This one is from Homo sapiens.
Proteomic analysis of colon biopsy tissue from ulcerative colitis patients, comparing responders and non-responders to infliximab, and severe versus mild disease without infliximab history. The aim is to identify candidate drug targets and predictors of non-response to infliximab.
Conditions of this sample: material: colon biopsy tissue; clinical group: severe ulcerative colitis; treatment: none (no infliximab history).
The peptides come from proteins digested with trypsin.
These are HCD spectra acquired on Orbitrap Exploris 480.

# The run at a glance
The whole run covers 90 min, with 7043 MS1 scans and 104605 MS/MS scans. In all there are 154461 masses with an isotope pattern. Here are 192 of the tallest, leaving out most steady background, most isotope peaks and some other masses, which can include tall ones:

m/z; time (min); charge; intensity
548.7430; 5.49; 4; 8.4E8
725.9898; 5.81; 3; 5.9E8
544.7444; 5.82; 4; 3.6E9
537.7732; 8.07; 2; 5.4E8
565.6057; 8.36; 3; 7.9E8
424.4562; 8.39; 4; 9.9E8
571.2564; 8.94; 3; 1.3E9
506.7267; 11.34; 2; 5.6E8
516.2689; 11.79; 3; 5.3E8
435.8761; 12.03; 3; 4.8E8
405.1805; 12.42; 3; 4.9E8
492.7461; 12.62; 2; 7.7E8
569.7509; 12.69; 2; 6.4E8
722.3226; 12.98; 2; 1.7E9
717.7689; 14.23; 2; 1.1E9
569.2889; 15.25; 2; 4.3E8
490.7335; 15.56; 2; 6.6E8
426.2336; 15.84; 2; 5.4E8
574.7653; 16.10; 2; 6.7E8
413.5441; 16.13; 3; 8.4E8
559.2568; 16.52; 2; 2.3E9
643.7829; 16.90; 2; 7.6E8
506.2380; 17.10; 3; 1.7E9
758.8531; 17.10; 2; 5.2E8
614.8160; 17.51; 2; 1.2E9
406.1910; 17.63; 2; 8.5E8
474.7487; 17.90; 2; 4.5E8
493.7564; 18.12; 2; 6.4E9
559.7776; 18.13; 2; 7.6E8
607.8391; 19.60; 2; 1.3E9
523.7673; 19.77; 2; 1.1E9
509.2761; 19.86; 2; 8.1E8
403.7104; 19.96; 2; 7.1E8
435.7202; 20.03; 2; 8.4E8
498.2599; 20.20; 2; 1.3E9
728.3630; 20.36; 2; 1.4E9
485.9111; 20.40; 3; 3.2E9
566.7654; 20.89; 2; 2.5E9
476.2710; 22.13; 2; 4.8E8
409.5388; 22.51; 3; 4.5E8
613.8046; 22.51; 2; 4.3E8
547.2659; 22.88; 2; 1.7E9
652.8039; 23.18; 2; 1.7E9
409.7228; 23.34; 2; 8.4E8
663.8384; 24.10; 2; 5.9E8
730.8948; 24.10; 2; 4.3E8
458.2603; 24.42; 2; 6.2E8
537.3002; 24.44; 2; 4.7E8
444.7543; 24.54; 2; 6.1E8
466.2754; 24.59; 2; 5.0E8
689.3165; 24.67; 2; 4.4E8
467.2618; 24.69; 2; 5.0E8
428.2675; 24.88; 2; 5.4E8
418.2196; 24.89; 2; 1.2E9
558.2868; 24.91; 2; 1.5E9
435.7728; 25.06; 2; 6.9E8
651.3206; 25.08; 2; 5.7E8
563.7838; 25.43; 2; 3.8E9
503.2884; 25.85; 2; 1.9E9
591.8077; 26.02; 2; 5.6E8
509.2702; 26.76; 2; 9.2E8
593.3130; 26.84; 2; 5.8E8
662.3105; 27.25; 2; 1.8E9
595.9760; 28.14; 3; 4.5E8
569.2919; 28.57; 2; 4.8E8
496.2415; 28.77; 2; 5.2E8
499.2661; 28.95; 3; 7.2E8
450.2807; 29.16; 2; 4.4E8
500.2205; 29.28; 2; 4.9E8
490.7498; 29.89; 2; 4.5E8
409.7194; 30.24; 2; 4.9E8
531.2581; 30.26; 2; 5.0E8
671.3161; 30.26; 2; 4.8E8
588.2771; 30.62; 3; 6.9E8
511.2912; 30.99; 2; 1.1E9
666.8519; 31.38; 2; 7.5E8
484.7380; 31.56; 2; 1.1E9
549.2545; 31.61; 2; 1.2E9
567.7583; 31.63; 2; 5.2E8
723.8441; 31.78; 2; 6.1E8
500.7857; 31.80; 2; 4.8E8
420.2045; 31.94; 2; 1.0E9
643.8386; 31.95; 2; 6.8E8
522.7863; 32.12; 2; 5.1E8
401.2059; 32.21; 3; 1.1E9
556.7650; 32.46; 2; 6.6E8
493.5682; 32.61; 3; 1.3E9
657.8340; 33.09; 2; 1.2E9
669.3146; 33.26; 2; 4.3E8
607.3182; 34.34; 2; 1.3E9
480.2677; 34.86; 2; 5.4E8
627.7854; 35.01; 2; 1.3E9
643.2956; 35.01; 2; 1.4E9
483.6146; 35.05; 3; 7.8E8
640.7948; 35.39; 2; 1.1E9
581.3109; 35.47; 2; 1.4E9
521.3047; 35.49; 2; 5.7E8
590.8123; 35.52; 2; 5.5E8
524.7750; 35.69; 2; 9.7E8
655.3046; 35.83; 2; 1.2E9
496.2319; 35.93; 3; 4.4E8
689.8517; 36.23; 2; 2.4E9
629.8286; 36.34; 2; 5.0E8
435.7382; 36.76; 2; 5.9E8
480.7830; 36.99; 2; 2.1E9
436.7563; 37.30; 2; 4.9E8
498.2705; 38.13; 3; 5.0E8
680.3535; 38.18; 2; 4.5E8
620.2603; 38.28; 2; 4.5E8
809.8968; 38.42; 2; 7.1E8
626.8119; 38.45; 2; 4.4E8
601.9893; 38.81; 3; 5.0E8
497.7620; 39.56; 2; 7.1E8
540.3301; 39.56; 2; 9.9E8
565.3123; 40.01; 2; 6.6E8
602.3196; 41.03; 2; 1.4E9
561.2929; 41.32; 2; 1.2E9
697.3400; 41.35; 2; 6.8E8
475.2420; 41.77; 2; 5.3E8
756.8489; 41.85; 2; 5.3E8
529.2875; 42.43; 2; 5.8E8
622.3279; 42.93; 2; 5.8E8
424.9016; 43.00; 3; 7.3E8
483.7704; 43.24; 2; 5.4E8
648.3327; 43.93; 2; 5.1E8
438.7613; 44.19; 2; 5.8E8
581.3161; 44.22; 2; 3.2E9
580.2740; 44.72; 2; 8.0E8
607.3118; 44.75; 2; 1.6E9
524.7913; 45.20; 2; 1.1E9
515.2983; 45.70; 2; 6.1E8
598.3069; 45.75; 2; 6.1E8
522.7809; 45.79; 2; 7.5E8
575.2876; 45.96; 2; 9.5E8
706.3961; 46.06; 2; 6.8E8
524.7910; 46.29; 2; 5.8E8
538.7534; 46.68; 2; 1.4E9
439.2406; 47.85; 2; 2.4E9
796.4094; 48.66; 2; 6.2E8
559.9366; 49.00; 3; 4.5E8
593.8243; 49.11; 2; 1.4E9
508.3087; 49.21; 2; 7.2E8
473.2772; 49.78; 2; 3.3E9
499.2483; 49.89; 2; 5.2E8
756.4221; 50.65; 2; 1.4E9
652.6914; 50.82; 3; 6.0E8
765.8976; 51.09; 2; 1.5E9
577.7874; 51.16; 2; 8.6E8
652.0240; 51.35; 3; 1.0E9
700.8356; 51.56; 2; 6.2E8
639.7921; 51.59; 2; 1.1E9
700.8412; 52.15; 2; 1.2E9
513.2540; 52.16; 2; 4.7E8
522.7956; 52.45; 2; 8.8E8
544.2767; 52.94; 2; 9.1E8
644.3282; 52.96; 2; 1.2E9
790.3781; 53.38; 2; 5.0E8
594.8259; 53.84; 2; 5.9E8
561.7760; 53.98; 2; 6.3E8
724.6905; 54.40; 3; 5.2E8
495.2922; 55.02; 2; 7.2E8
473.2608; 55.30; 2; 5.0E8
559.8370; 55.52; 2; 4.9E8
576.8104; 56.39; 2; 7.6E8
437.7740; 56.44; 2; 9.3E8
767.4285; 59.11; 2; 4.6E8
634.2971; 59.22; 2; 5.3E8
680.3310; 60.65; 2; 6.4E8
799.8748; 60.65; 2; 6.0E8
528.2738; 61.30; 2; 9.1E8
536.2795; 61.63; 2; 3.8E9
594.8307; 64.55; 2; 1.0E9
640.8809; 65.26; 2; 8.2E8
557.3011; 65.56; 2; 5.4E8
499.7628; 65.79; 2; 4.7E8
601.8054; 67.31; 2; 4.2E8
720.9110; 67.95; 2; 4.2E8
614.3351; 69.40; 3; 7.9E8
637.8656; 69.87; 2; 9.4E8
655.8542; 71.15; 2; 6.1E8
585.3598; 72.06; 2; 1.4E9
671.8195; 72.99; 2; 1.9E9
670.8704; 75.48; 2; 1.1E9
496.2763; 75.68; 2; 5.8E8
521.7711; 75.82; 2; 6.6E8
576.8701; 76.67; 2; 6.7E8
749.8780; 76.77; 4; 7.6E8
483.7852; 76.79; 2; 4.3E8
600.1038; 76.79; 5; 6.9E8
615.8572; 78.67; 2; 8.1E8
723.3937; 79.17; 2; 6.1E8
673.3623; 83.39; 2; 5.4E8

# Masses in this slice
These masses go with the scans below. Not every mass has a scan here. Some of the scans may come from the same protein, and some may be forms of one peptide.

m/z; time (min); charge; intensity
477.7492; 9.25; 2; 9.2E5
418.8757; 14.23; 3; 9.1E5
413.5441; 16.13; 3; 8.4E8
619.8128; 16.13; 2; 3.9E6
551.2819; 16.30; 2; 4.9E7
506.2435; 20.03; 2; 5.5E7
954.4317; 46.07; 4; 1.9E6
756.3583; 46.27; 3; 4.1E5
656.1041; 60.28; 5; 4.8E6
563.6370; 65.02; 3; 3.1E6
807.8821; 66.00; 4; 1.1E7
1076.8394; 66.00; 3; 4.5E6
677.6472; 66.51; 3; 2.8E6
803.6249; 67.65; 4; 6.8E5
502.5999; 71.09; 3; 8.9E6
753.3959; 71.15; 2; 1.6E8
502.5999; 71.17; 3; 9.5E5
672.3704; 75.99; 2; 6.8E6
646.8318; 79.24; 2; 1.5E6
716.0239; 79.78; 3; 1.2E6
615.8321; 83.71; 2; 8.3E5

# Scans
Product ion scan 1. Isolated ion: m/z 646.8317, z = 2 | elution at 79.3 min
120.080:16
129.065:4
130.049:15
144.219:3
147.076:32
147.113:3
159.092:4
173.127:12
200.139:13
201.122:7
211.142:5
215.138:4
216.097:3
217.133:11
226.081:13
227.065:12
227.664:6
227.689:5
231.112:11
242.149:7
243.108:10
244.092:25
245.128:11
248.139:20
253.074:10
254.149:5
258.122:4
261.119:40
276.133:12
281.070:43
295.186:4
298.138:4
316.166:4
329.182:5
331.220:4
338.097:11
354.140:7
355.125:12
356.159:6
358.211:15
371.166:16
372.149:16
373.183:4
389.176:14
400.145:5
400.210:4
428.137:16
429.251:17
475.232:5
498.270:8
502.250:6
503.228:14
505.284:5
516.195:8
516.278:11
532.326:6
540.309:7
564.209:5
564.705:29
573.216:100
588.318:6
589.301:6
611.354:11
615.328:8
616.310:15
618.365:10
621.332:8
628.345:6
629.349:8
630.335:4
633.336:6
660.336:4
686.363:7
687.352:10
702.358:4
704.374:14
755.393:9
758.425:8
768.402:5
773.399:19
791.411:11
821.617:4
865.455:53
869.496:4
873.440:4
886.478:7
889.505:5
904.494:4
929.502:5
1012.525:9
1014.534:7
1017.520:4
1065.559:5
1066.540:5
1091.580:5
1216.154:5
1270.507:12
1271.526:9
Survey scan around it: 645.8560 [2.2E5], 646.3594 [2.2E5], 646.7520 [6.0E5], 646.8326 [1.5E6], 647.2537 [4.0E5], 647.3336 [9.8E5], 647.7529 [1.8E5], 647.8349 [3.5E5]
Rank 1: QFPFLASIQNQ
Conf.: confident
Alternatives: n/a
Source protein: Azurocidin (AZU1, P20160)
Assigned peaks: {"imm F": 120.08, "y1-H2O": 129.07, "y1-NH3": 130.05, "y1": 147.08, "y2-H2O": 243.11, "y2-NH3": 244.09, "a2": 248.14, "b2-H2O": 258.12, "y2": 261.12, "b2": 276.13, "internal SIQ": 329.18, "b3-NH3": 356.16, "internal PFL": 358.21, "y3-H2O": 371.17, "y3-NH3": 372.15, "b3": 373.18, "y3": 389.18, "internal PFLA": 429.25, "b4-H2O": 502.25, "b4-NH3": 503.23, "internal PFLAS": 516.28, "y5": 589.30, "b5-H2O": 615.33, "b5-NH3": 616.31, "b5": 633.34, "y6": 660.34, "b6-H2O": 686.36, "b6-NH3": 687.35, "b6": 704.37, "y7-H2O": 755.39, "b7-H2O": 773.40, "b7": 791.41, "b8-H2O": 886.48, "b8": 904.49, "b9-H2O": 1014.53, "y9": 1017.52}

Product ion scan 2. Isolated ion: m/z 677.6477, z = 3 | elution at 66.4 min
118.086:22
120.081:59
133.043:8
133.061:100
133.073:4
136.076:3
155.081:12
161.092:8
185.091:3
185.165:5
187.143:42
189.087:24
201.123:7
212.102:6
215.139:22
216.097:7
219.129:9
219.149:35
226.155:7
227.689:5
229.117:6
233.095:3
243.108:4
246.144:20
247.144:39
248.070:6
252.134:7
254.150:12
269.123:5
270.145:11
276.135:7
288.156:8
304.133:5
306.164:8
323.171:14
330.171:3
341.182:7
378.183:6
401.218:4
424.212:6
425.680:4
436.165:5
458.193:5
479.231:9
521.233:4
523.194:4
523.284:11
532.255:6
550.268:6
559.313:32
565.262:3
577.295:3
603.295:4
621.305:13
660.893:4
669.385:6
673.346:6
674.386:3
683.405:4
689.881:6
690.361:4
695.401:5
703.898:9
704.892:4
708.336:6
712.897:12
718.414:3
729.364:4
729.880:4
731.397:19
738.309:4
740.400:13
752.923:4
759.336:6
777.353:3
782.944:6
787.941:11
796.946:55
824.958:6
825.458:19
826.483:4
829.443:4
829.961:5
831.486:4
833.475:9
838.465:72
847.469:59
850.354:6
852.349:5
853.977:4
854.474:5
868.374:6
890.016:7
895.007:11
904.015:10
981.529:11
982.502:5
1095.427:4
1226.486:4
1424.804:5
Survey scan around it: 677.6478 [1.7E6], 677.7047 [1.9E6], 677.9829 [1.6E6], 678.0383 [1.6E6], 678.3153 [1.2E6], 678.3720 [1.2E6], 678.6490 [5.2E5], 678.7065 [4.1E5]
Rank 1: FVMTAASC[Carbamidomethyl]FQSQNPGVSTV
Conf.: confident
Alternatives: n/a
Source protein: Azurocidin (AZU1, P20160)
Assigned peaks: {"y1": 118.09, "imm F": 120.08, "imm C(cam)": 133.04, "y2-H2O": 201.12, "a2": 219.15, "b2": 247.14, "internal PGV": 254.15, "internal NPG": 269.12, "y3-H2O": 288.16, "internal MTA": 304.13, "y3": 306.16, "internal PGVS": 341.18, "b3": 378.18, "internal C[Carbamidomethyl]FQ": 436.17, "b4": 479.23, "internal SC[Carbamidomethyl]FQ": 523.19, "b5-H2O": 532.26, "b5": 550.27, "y6": 559.31, "b6-H2O": 603.30, "b6": 621.31, "y7": 673.35, "b7": 708.34, "b8-H2O": 850.35, "b8": 868.37}

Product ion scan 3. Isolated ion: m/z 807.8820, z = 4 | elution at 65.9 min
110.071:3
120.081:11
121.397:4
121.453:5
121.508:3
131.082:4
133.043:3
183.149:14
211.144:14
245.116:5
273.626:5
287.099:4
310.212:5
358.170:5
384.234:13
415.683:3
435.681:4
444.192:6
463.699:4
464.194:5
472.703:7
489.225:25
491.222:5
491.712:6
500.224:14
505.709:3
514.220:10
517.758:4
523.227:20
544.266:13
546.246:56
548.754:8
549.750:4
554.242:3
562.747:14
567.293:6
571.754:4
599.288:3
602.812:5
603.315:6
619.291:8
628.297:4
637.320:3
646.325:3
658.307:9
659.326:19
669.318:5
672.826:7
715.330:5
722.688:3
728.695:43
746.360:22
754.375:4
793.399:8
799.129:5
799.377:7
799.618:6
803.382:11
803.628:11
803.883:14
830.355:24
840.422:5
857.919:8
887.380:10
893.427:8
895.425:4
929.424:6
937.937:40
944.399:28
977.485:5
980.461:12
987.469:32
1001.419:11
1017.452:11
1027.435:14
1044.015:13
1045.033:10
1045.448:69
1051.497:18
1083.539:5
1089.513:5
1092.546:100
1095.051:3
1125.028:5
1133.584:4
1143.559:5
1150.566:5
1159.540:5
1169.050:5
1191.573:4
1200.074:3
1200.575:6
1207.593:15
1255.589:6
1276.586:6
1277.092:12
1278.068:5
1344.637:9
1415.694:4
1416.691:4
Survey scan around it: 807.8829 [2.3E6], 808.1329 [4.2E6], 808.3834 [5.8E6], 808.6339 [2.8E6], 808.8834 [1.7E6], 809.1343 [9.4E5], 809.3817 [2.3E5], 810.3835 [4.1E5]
Rank 1: RGGIC[Carbamidomethyl]NGDGGTPLVC[Carbamidomethyl]EGLAHGVASFSLGPC[Carbamidomethyl]GR
Conf.: confident
Alternatives: n/a
Source protein: Azurocidin (AZU1, P20160)
Assigned peaks: {"imm H": 110.07, "imm F": 120.08, "imm C(cam)": 133.04, "internal PL-CO": 183.15, "internal PL": 211.14, "y4++": 245.12, "y5++": 273.63, "internal NGD": 287.10, "internal PLV": 310.21, "b7++": 358.17, "b4": 384.23, "b8++": 415.68, "b9-NH3++": 435.68, "b9++": 444.19, "b10-H2O++": 463.70, "b10-NH3++": 464.19, "b10++": 472.70, "y4": 489.23, "b11-H2O++": 514.22, "b11++": 523.23, "b5": 544.27, "y5": 546.25, "b12-H2O++": 562.75, "b12++": 571.75, "internal PLVC[Carbamidomethyl]E": 599.29, "b13-H2O++": 619.29, "b13++": 628.30, "b6": 658.31, "y6": 659.33, "b14-NH3++": 669.32, "y13++": 672.83, "b7": 715.33, "y21+++": 728.70, "y7": 746.36, "y16++": 793.40, "prec-H2O++++": 803.38, "prec-NH3++++": 803.63, "prec-NH3++++ isotope": 803.88, "b8": 830.36, "y17++": 857.92, "b9": 887.38, "y8": 893.43, "y18-NH3++": 929.42, "y18++": 937.94, "b10": 944.40, "y9": 980.46, "y19++": 987.47, "a11": 1017.45, "b11-H2O": 1027.44, "y20++": 1044.02, "b11": 1045.45, "y10": 1051.50, "y21-H2O++": 1083.54, "b22++": 1089.51, "y21++": 1092.55, "b23++": 1125.03, "y11": 1150.57, "b24-H2O++": 1159.54, "y24-NH3++": 1191.57, "y24++": 1200.07, "y24++ isotope": 1200.58, "y12": 1207.59, "b13": 1255.59, "b26-H2O++": 1276.59, "b26-NH3++": 1277.09, "y13": 1344.64, "y14": 1415.69, "y14 isotope": 1416.69}

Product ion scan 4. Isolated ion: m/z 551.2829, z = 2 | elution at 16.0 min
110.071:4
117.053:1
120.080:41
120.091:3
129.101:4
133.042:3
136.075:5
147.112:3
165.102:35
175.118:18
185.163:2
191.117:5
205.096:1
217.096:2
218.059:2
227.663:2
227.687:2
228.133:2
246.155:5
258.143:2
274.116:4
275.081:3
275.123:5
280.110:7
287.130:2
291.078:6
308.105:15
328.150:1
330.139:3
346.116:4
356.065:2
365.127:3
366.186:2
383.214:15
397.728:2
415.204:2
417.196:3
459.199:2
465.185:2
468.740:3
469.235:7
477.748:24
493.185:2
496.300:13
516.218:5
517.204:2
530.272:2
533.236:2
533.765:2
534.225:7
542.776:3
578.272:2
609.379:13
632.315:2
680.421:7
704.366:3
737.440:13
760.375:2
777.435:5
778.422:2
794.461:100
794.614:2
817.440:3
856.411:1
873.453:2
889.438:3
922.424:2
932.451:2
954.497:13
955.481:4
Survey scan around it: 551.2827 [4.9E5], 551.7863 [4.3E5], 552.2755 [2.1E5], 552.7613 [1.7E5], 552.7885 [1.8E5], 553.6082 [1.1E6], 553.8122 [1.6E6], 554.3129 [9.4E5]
Rank 1: FC[Carbamidomethyl]GGALIHAR
Conf.: confident
Alternatives: n/a
Source protein: Azurocidin (AZU1, P20160)
Assigned peaks: {"imm H": 110.07, "imm F": 120.08, "imm C(cam)": 133.04, "y1": 175.12, "internal C[Carbamidomethyl]G": 218.06, "y2": 246.16, "internal C[Carbamidomethyl]GG": 275.08, "a2": 280.11, "b2": 308.11, "internal C[Carbamidomethyl]GGA": 346.12, "b3": 365.13, "y3-NH3": 366.19, "y3": 383.21, "y9-NH3++": 469.24, "y9++": 477.75, "b5": 493.19, "y4": 496.30, "prec-NH3++": 542.78, "y5": 609.38, "y6": 680.42, "y7": 737.44, "y8-NH3": 777.44, "y8": 794.46, "b8": 856.41, "y9": 954.50}

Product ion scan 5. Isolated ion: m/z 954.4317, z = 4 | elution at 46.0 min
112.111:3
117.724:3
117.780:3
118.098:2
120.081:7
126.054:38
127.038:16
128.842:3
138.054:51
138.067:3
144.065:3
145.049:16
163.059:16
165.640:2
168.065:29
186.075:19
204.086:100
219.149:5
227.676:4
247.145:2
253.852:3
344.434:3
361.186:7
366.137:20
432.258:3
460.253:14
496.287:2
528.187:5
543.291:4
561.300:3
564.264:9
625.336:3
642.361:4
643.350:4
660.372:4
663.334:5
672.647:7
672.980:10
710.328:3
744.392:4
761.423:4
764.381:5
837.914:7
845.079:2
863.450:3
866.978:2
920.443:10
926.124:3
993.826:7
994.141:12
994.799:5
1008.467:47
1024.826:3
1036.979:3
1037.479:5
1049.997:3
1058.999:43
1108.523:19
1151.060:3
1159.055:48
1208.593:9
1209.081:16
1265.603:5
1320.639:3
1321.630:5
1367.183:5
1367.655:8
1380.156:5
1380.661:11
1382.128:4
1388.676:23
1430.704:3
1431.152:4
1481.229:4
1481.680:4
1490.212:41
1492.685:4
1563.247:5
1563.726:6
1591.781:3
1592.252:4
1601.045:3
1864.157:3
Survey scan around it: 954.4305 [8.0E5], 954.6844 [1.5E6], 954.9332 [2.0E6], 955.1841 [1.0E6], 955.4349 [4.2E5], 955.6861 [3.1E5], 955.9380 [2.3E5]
Rank 1: FVNVTVTPEDQC[Carbamidomethyl]RPNNVC[Carbamidomethyl]TGVLTR with an N-glycan of composition HexNAc2Hex3Fuc1 (+1038.375 Da) (unlocalised)
Conf.: fairly confident
Alternatives: n/a
Source protein: Azurocidin (AZU1, P20160)
Assigned peaks: {"imm F": 120.08, "HexNAc fragment oxonium": 138.05, "HexNAc fragment oxonium": 144.07, "HexNAc-2H2O oxonium": 168.07, "HexNAc-H2O oxonium": 186.08, "HexNAc oxonium": 204.09, "a2": 219.15, "b2": 247.15, "b3": 361.19, "HexHexNAc oxonium": 366.14, "a4": 432.26, "b4": 460.25, "Hex2HexNAc oxonium": 528.19, "b5-H2O": 543.29, "b5": 561.30, "b6-H2O": 642.36, "b6-NH3": 643.35, "b6": 660.37, "y17+++": 672.65, "y17+++ isotope": 672.98, "b7-NH3": 744.39, "b7": 761.42, "y14++": 837.91, "Y0+++": 926.12, "Y1+++": 993.83, "y17++": 1008.47, "y18-H2O++": 1050.00, "y18++": 1059.00, "y19++": 1108.52, "y20++": 1159.06, "y21++": 1208.59, "y22++": 1265.60, "Y0++": 1388.68, "Y1++": 1490.21, "Y1+Fuc++": 1563.25, "Y2++": 1591.78}

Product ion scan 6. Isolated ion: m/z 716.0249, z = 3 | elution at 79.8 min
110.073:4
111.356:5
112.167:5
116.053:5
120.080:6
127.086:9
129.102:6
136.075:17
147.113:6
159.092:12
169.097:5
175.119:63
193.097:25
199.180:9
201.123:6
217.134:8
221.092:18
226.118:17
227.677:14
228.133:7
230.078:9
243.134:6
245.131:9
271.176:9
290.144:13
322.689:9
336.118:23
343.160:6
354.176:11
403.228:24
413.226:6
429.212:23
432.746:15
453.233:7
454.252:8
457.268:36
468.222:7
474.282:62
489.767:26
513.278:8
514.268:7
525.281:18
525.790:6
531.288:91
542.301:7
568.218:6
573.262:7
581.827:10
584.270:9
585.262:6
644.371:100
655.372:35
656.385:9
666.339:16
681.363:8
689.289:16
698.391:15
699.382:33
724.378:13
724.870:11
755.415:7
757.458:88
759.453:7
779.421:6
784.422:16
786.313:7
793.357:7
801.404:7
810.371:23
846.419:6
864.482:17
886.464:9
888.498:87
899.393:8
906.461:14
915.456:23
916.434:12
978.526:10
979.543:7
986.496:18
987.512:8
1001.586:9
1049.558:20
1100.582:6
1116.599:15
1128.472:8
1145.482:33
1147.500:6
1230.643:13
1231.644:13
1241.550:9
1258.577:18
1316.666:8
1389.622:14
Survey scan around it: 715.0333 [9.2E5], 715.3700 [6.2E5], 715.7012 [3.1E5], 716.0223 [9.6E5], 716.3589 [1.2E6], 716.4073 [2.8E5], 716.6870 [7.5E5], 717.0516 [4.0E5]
Rank 1: GYDPQQNLNDLMLLQLDR
Conf.: confident
Alternatives: n/a
Source protein: Azurocidin (AZU1, P20160)
Assigned peaks: {"imm Y": 136.08, "y1": 175.12, "a2": 193.10, "b2": 221.09, "internal PQ": 226.12, "internal NL": 228.13, "internal ND": 230.08, "internal LM": 245.13, "y2": 290.14, "y5++": 322.69, "b3": 336.12, "internal LND": 343.16, "internal PQQ": 354.18, "y3": 403.23, "internal PQQN": 468.22, "y4-H2O": 513.28, "y4-NH3": 514.27, "y4": 531.29, "y5": 644.37, "b6": 689.29, "y6": 757.46, "y13-H2O++": 784.42, "b7-NH3": 786.31, "y7": 888.50, "b8-NH3": 899.39, "y8": 1001.59, "y9": 1116.60, "b10-NH3": 1128.47, "b10": 1145.48, "y10": 1230.64, "y10 isotope": 1231.64, "b11-NH3": 1241.55, "b11": 1258.58, "b12": 1389.62}

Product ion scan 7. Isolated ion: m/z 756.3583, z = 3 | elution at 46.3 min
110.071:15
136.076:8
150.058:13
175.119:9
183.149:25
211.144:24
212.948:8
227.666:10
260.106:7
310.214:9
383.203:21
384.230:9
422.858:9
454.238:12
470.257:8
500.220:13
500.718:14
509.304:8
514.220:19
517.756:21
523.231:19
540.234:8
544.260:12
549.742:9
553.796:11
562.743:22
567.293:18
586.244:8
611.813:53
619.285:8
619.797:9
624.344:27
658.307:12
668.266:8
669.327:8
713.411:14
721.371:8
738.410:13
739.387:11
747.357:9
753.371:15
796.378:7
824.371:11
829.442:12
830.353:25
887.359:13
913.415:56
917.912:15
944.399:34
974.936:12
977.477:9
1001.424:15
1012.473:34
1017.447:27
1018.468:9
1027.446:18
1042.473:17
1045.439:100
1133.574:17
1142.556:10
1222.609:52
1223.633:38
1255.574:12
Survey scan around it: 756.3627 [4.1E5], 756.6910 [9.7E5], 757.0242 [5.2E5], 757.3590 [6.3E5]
Against scan 3, the neutral mass is about 961.45 Da lighter. Recurring here: that scan's b5, b6, b8, b9, b10, b11, b11++ and b13. Shifted by that mass, divided by the ion's charge: that scan's y14 to 454.24 (y5 here), y21++ to 611.81 (y12++ here).
Rank 1: RGGIC[Carbamidomethyl]NGDGGTPLVC[Carbamidomethyl]EGLAHGVA
Conf.: confident
Alternatives: n/a
Source protein: Azurocidin (AZU1, P20160)
Assigned peaks: {"imm H": 110.07, "internal PL-CO": 183.15, "internal PL": 211.14, "internal VC[Carbamidomethyl]": 260.11, "y4": 383.20, "b4": 384.23, "y5": 454.24, "b11-H2O++": 514.22, "b11++": 523.23, "b5": 544.26, "b12-H2O++": 562.74, "y12++": 611.81, "b13-H2O++": 619.29, "y7": 624.34, "b6": 658.31, "b14-NH3++": 669.33, "y8": 753.37, "y17-H2O++": 796.38, "b8": 830.35, "b9": 887.36, "y9": 913.42, "b10": 944.40, "y10": 1012.47, "a11": 1017.45, "y21-H2O++": 1018.47, "b11-H2O": 1027.45, "b11": 1045.44, "y12": 1222.61, "b13": 1255.57}

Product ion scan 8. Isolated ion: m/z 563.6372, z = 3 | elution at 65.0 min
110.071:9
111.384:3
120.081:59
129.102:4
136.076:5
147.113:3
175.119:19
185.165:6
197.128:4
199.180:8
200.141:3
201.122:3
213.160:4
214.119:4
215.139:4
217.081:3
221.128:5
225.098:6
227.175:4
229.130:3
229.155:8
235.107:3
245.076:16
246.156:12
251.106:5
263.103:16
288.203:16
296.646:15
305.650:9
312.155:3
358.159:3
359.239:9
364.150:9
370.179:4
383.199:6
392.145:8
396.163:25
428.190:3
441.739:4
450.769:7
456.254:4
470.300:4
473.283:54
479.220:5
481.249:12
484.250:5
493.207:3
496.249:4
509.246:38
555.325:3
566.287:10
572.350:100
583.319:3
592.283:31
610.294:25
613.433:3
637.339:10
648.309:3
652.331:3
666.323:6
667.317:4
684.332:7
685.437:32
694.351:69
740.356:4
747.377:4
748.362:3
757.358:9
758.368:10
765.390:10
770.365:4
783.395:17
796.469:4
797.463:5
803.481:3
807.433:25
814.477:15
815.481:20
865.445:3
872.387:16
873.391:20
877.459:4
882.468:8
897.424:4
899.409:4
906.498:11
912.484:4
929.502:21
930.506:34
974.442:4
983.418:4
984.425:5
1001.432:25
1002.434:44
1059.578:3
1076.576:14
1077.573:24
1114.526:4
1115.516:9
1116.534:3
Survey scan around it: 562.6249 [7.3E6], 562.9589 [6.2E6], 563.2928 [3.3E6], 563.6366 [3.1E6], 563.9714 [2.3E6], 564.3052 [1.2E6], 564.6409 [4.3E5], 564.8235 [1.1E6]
Rank 1: QNPGVSTVVLGAYDLR
Conf.: confident
Alternatives: n/a
Source protein: Azurocidin (AZU1, P20160)
Assigned peaks: {"imm Y": 136.08, "y1": 175.12, "b2-H2O": 225.10, "y2": 288.20, "b5-NH3": 479.22, "b5": 496.25, "y4": 566.29, "y5": 637.34, "b7-H2O": 666.32, "b7": 684.33, "y6": 694.35, "b8-H2O": 765.39, "b8": 783.40, "y7": 807.43, "b9-NH3": 865.45, "b9": 882.47, "y8": 906.50}

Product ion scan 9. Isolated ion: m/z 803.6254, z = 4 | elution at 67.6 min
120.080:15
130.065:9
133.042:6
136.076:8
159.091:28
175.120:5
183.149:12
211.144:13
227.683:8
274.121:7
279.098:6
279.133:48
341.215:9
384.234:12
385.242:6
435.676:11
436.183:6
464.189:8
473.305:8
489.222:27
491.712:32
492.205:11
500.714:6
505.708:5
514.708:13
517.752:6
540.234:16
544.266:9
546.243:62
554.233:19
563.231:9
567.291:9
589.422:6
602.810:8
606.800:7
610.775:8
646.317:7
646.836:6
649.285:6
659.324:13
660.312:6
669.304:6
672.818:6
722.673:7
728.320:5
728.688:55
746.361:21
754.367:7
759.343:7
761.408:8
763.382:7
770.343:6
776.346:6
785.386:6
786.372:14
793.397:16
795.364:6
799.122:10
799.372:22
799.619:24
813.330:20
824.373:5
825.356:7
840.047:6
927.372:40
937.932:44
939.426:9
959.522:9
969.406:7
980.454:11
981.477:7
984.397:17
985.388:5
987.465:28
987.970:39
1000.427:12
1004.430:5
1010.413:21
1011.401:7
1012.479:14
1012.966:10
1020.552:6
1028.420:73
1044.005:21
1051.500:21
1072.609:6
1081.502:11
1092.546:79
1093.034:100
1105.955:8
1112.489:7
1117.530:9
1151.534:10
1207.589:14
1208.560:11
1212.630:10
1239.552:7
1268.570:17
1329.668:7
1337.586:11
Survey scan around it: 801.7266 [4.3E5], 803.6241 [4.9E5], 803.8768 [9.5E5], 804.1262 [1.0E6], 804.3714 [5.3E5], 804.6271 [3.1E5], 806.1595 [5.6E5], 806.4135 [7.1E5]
Against scan 3, the neutral mass is about 17.03 Da lighter. The peaks in common include scan 3's y12, y13++, y16++, y18++, y19++, y20++, y21++ and y21+++. Moved by the same mass, divided by the ion's charge: that scan's b8 to 813.33, b9++ to 435.68, b10 to 927.37, b10++ to 464.19, b11 to 1028.42.
Rank 1: RGGIC[Carbamidomethyl]N[Ammonia-loss]GDGGTPLVC[Carbamidomethyl]EGLAHGVASFSLGPC[Carbamidomethyl]GR
Conf.: leaning
Alternatives: n/a
Source protein: Azurocidin (AZU1, P20160), if the peptide is right
Assigned peaks: {"imm F": 120.08, "imm C(cam)": 133.04, "y1": 175.12, "internal PL-CO": 183.15, "internal PL": 211.14, "internal IC[Carbamidomethyl]": 274.12, "b4": 384.23, "b9++": 435.68, "b10++": 464.19, "y4": 489.22, "b11-H2O++": 505.71, "b11++": 514.71, "b5": 544.27, "y5": 546.24, "b12-H2O++": 554.23, "b12++": 563.23, "b13-H2O++": 610.78, "y6": 659.32, "b14-H2O++": 660.31, "b14++": 669.30, "y13++": 672.82, "y21+++": 728.69, "y7": 746.36, "y16++": 793.40, "prec-H2O++++": 799.12, "prec-NH3++++": 799.37, "prec-NH3++++ isotope": 799.62, "b8": 813.33, "b10": 927.37, "y18++": 937.93, "y9": 980.45, "y19++": 987.47, "y19++ isotope": 987.97, "a11": 1000.43, "b11-H2O": 1010.41, "b11-NH3": 1011.40, "b11": 1028.42, "y20++": 1044.01, "y10": 1051.50, "y21++": 1092.55, "b24-NH3++": 1151.53, "y12": 1207.59, "b26-NH3++": 1268.57}

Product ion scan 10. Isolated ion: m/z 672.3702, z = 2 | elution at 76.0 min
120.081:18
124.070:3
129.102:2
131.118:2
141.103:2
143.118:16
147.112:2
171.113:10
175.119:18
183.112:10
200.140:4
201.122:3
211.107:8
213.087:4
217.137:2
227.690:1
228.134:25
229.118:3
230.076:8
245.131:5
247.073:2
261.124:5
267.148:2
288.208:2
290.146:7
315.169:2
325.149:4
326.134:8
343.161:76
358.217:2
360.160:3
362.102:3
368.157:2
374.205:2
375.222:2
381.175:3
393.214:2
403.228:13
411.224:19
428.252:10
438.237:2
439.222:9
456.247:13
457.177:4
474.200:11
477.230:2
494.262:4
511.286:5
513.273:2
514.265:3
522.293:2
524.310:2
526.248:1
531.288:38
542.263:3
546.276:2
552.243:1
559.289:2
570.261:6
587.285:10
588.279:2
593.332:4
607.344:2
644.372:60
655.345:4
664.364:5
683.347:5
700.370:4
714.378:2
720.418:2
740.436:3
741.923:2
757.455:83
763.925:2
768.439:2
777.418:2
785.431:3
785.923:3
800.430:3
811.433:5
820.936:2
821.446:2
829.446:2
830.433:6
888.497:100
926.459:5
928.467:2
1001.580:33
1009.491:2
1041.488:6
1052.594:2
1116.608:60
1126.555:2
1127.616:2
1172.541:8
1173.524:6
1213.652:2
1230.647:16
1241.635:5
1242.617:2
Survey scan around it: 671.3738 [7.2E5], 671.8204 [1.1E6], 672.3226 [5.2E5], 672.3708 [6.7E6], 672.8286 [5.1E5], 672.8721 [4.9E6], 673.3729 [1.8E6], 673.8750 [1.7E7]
Compared with scan 6, this peptide measures about 802.33 Da lighter. Recurring here: scan 6's y3, y4, y5, y6, y7, y8, y9 and y10. Shifted by that mass: scan 6's b10 to 343.16 (b3 here), b11 to 456.25 (b4 here), b12 to 587.29 (b5 here).
Rank 1: LNDLMLLQLDR
Conf.: confident
Alternatives: n/a
Source protein: Azurocidin (AZU1, P20160)
Assigned peaks: {"y1": 175.12, "a2": 200.14, "internal DL-CO": 201.12, "b2-NH3": 211.11, "internal LM-CO": 217.14, "b2": 228.13, "internal DL": 229.12, "internal ND": 230.08, "internal LM": 245.13, "y2": 290.15, "a3": 315.17, "b3-H2O": 325.15, "b3-NH3": 326.13, "b3": 343.16, "internal LML": 358.22, "internal DLM": 360.16, "y3": 403.23, "a4": 428.25, "b4-H2O": 438.24, "b4-NH3": 439.22, "b4": 456.25, "internal NDLM": 474.20, "y4-H2O": 513.27, "y4-NH3": 514.27, "y4": 531.29, "a5": 559.29, "b5-NH3": 570.26, "b5": 587.29, "y5": 644.37, "b6-NH3": 683.35, "b6": 700.37, "y6-NH3": 740.44, "y6": 757.46, "y7": 888.50, "y8": 1001.58, "y9": 1116.61, "y10": 1230.65}

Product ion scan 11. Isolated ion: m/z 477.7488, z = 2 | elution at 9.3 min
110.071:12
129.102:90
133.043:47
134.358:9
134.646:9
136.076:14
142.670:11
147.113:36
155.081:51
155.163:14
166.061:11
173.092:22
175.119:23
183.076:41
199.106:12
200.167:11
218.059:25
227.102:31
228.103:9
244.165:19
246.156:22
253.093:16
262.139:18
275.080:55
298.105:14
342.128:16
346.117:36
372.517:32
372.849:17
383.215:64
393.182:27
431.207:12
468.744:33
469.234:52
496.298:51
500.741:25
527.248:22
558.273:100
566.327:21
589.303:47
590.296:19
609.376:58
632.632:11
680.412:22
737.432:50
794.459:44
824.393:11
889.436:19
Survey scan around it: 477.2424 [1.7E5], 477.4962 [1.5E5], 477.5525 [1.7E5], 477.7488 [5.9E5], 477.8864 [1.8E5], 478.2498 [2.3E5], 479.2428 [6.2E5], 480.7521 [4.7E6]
Against scan 4, this peptide measures about 147.07 Da lighter. The peaks in common include that scan's y1, y2, y3, y4, y5, y6, y7 and y8. Shifted by that mass: scan 4's b3 to 218.06 (b2 here), b5 to 346.12 (b4 here).
Rank 1: C[Carbamidomethyl]GGALIHAR
Conf.: confident
Alternatives: n/a
Source protein: Azurocidin (AZU1, P20160)
Assigned peaks: {"imm H": 110.07, "a1": 133.04, "y1": 175.12, "b2": 218.06, "y2": 246.16, "b3": 275.08, "b4": 346.12, "y3": 383.22, "prec-H2O++": 468.74, "prec-NH3++": 469.23, "y4": 496.30, "y5": 609.38, "y6": 680.41, "y7": 737.43, "y8": 794.46}

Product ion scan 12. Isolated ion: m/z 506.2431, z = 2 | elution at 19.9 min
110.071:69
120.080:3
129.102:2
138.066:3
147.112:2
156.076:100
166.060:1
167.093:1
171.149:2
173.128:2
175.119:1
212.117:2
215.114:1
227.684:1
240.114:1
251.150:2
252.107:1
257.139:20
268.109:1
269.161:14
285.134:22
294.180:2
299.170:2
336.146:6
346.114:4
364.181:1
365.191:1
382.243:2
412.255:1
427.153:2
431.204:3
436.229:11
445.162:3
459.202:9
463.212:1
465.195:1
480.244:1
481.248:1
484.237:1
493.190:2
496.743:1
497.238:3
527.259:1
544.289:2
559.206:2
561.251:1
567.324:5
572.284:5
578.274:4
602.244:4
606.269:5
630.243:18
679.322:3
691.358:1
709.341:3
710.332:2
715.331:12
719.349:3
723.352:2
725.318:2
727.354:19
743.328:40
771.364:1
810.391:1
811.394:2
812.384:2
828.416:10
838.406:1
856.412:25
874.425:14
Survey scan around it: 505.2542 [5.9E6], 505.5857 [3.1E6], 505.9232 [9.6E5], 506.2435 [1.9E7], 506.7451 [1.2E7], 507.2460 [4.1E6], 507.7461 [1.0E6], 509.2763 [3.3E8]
Rank 1: HFC[Carbamidomethyl]GGALIH
Conf.: confident
Alternatives: n/a
Source protein: Azurocidin (AZU1, P20160) (or a close relative)
Assigned peaks: {"imm H": 110.07, "imm F": 120.08, "y1-H2O": 138.07, "y1": 156.08, "y2-H2O": 251.15, "a2": 257.14, "y2": 269.16, "b2": 285.13, "internal GGAL": 299.17, "internal C[Carbamidomethyl]GGA": 346.11, "y7++": 364.18, "y3": 382.24, "b3-H2O": 427.15, "b3": 445.16, "prec-H2O++": 497.24, "b5": 559.21, "y6": 567.32, "b6": 630.24, "a7": 715.33, "b7-H2O": 725.32, "y7": 727.35, "b7": 743.33, "a8": 828.42, "b8-H2O": 838.41, "b8": 856.41, "y8": 874.43}

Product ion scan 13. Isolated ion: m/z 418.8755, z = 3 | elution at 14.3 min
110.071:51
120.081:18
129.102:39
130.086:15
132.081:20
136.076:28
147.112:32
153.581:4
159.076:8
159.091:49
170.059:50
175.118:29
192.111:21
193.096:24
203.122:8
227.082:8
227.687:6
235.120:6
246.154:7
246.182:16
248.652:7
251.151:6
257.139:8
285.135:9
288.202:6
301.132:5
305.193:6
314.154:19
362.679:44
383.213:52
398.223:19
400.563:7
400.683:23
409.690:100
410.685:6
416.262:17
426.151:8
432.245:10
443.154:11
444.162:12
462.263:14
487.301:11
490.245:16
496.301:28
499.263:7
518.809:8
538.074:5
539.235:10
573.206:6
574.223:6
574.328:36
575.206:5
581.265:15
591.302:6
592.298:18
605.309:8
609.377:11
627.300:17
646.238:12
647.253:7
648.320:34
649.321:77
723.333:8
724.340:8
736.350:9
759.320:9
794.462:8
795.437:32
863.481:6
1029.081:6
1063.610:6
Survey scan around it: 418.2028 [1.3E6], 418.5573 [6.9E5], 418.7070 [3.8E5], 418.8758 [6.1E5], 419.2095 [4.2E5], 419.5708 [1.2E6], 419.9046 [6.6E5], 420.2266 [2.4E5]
Against scan 4, the neutral mass is about 153.05 Da heavier. The peaks in common include that scan's y1, y2, y3, y4, y5 and y8. Shifted by that mass: scan 4's b5 to 646.24 (b6 here).
Rank 1: H[Oxidation]FC[Carbamidomethyl]GGALIHAR
Conf.: leaning
Alternatives: n/a
Source protein: Azurocidin (AZU1, P20160), if the peptide is right
Assigned peaks: {"imm H": 110.07, "imm F": 120.08, "y1": 175.12, "y3++": 192.11, "y2": 246.15, "y4++": 248.65, "b2": 301.13, "y5++": 305.19, "y3": 383.21, "b3-H2O": 443.15, "y4": 496.30, "b5": 575.21, "y5": 609.38, "b6": 646.24, "b7": 759.32, "y8": 794.46}

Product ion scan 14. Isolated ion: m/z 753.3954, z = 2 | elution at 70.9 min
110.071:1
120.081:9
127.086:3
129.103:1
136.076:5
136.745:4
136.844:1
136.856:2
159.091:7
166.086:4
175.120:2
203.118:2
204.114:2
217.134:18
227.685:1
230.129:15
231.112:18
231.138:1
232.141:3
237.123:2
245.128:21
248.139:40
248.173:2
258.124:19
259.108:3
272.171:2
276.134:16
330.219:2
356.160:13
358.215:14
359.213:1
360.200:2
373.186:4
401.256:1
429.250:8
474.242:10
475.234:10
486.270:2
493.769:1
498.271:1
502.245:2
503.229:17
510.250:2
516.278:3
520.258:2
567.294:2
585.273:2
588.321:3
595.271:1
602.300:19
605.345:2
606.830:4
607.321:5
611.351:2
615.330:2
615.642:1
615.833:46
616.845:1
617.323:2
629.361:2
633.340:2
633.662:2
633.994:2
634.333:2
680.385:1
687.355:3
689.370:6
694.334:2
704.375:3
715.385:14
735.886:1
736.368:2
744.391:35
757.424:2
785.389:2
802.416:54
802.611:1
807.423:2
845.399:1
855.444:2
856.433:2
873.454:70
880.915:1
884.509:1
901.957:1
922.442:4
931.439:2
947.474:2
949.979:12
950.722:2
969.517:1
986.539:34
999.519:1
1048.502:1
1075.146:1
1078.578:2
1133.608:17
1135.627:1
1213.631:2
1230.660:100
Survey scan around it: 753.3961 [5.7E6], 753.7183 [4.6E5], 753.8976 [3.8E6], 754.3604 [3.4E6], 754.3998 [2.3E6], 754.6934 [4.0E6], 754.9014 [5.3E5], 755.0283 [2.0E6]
Against scan 1, this peptide measures about 213.13 Da heavier. Recurring here: that scan's b2, b3, b5 and b6. Moved by the same mass: that scan's y1 to 360.20 (y3 here), y2 to 474.24 (y4 here), y3 to 602.30 (y5 here), y5 to 802.42 (y7 here), y6 to 873.45 (y8 here).
Rank 1: QFPFLASIQNQGR
Conf.: confident
Alternatives: n/a
Source protein: Azurocidin (AZU1, P20160)
Assigned peaks: {"imm F": 120.08, "y1": 175.12, "internal FP-CO": 217.13, "y2": 232.14, "internal FP": 245.13, "a2": 248.14, "b2-H2O": 258.12, "b2-NH3": 259.11, "b2": 276.13, "b3-NH3": 356.16, "internal PFL": 358.22, "y3": 360.20, "b3": 373.19, "internal PFLA": 429.25, "y4": 474.24, "y9++": 493.77, "b4-H2O": 502.25, "b4-NH3": 503.23, "internal PFLAS": 516.28, "b4": 520.26, "y5-NH3": 585.27, "y5": 602.30, "a5": 605.35, "y11-H2O++": 606.83, "y11-NH3++": 607.32, "b5-H2O": 615.33, "y11++": 615.83, "internal PFLASI": 629.36, "b5": 633.34, "b6-NH3": 687.36, "y12++": 689.37, "b6": 704.38, "y6": 715.39, "prec-H2O++": 744.39, "y7-NH3": 785.39, "y7": 802.42, "y8-H2O": 855.44, "y8-NH3": 856.43, "y8": 873.45, "y9-NH3": 969.52, "y9": 986.54, "y10": 1133.61, "y11-NH3": 1213.63, "y11": 1230.66}

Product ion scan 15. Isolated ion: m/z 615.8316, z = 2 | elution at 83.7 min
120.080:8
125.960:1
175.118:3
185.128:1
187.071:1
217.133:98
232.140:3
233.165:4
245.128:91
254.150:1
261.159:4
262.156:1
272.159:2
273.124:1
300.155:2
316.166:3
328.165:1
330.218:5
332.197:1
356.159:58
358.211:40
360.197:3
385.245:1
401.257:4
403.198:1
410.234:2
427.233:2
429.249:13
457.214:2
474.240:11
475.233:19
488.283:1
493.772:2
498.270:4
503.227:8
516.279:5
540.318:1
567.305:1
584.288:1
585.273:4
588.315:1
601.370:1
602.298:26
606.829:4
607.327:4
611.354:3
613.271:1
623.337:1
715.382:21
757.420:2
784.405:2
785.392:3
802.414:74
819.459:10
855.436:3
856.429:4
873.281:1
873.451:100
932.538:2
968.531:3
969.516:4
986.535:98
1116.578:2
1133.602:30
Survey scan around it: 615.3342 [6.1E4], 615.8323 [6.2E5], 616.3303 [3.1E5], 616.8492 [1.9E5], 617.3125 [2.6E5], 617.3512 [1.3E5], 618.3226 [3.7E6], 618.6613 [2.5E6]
Relative to scan 14, the neutral mass is about 275.13 Da lighter. The peaks in common include scan 14's y4, y5, y6, y7, y8, y9, y9++ and y10. Moved by the same mass: scan 14's b4 to 245.13 (b2 here), b5 to 358.21 (b3 here), b6 to 429.25 (b4 here).
Rank 1: PFLASIQNQGR
Conf.: confident
Alternatives: n/a
Source protein: Azurocidin (AZU1, P20160)
Assigned peaks: {"imm F": 120.08, "y1": 175.12, "internal LA": 185.13, "a2": 217.13, "y2": 232.14, "internal FL-CO": 233.17, "b2": 245.13, "internal LAS-H2O": 254.15, "internal FL": 261.16, "internal LAS": 272.16, "a3": 330.22, "internal FLA": 332.20, "b3": 358.21, "y3": 360.20, "internal LASI": 385.25, "b4": 429.25, "y4-NH3": 457.21, "y4": 474.24, "a5": 488.28, "y9++": 493.77, "b5-H2O": 498.27, "b5": 516.28, "y10++": 567.31, "y5-NH3": 585.27, "y5": 602.30, "prec-H2O++": 606.83, "prec-H2O++ isotope": 607.33, "b6-H2O": 611.35, "y6": 715.38, "b7": 757.42, "y7-H2O": 784.41, "y7-NH3": 785.39, "y7": 802.41, "y8-H2O": 855.44, "y8-NH3": 856.43, "y8": 873.45, "y9-H2O": 968.53, "y9-NH3": 969.52, "y9": 986.54, "y10-NH3": 1116.58, "y10": 1133.60}

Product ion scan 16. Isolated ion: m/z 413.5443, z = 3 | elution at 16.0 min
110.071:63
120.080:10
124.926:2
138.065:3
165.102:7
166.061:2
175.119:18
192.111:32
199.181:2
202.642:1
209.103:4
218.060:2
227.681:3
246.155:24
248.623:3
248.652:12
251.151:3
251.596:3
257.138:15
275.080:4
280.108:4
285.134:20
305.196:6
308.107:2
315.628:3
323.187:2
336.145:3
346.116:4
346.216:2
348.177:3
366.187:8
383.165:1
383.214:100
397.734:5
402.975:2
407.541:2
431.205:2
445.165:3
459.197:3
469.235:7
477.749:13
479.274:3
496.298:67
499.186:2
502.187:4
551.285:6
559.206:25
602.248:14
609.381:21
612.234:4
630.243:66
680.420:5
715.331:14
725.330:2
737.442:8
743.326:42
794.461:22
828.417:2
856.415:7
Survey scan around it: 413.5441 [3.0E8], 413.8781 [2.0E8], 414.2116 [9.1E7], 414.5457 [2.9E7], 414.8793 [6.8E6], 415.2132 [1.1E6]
Against scan 4, the neutral mass is about 137.06 Da heavier. Shared peaks include that scan's y2, y3, y4, y5, y6, y7, y8 and y9++. Shifted by that mass: scan 4's b2 to 445.17 (b3 here), b3 to 502.19 (b4 here), b5 to 630.24 (b6 here).
Rank 1: HFC[Carbamidomethyl]GGALIHAR
Conf.: confident
Alternatives: n/a
Source protein: Azurocidin (AZU1, P20160)
Assigned peaks: {"imm H": 110.07, "imm F": 120.08, "y1": 175.12, "y3++": 192.11, "internal HA": 209.10, "internal C[Carbamidomethyl]G": 218.06, "y2": 246.16, "y4++": 248.65, "internal IH": 251.15, "b4++": 251.60, "a2": 257.14, "internal C[Carbamidomethyl]GG": 275.08, "b5++": 280.11, "b2": 285.13, "y5++": 305.20, "internal FC[Carbamidomethyl]": 308.11, "b6++": 315.63, "internal C[Carbamidomethyl]GGA": 346.12, "y3-NH3": 366.19, "y3": 383.21, "y8++": 397.73, "prec-H2O+++": 407.54, "b3": 445.17, "y9-NH3++": 469.24, "y9++": 477.75, "y4-NH3": 479.27, "y4": 496.30, "b4": 502.19, "y10++": 551.29, "b5": 559.21, "a6": 602.25, "y5": 609.38, "b6-H2O": 612.23, "b6": 630.24, "y6": 680.42, "a7": 715.33, "y7": 737.44, "b7": 743.33, "y8": 794.46, "a8": 828.42, "b8": 856.42}

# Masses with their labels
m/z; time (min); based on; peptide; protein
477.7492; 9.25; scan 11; C[Carbamidomethyl]GGALIHAR; AZU1
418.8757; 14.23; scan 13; H[Oxidation]FC[Carbamidomethyl]GGALIHAR (uncertain); AZU1, if the peptide is right
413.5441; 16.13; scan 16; HFC[Carbamidomethyl]GGALIHAR; AZU1
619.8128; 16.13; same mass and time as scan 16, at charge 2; HFC[Carbamidomethyl]GGALIHAR; AZU1
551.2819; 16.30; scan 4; FC[Carbamidomethyl]GGALIHAR; AZU1
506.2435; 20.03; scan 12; HFC[Carbamidomethyl]GGALIH; AZU1 (or a close relative)
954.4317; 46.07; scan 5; FVNVTVTPEDQC[Carbamidomethyl]RPNNVC[Carbamidomethyl]TGVLTR + an N-glycan of composition HexNAc2Hex3Fuc1 (+1038.375 Da) (site open); AZU1
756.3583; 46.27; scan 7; RGGIC[Carbamidomethyl]NGDGGTPLVC[Carbamidomethyl]EGLAHGVA; AZU1
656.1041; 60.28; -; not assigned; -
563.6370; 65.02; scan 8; QNPGVSTVVLGAYDLR; AZU1
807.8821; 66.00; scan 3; RGGIC[Carbamidomethyl]NGDGGTPLVC[Carbamidomethyl]EGLAHGVASFSLGPC[Carbamidomethyl]GR; AZU1
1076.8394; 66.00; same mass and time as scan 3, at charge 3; RGGIC[Carbamidomethyl]NGDGGTPLVC[Carbamidomethyl]EGLAHGVASFSLGPC[Carbamidomethyl]GR; AZU1
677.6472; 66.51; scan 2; FVMTAASC[Carbamidomethyl]FQSQNPGVSTV; AZU1
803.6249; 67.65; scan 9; RGGIC[Carbamidomethyl]N[Ammonia-loss]GDGGTPLVC[Carbamidomethyl]EGLAHGVASFSLGPC[Carbamidomethyl]GR (uncertain); AZU1, if the peptide is right
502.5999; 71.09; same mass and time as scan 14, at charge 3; QFPFLASIQNQGR; AZU1
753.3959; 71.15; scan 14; QFPFLASIQNQGR; AZU1
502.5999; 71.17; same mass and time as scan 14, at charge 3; QFPFLASIQNQGR; AZU1
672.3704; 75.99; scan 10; LNDLMLLQLDR; AZU1
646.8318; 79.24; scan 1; QFPFLASIQNQ; AZU1
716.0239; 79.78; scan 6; GYDPQQNLNDLMLLQLDR; AZU1
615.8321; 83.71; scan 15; PFLASIQNQGR; AZU1

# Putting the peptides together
- Scans 1, 2, 3, 4, 5, 6, 7, 8, 10, 11, 12, 14, 15 and 16: 14 peptides of Azurocidin (AZU1, P20160). These scans cover residues 37-87, 106-123 and 169-224 of its 251 residues. 1 of the peptides could also come from a close relative. Scans 9 and 13 may belong here too.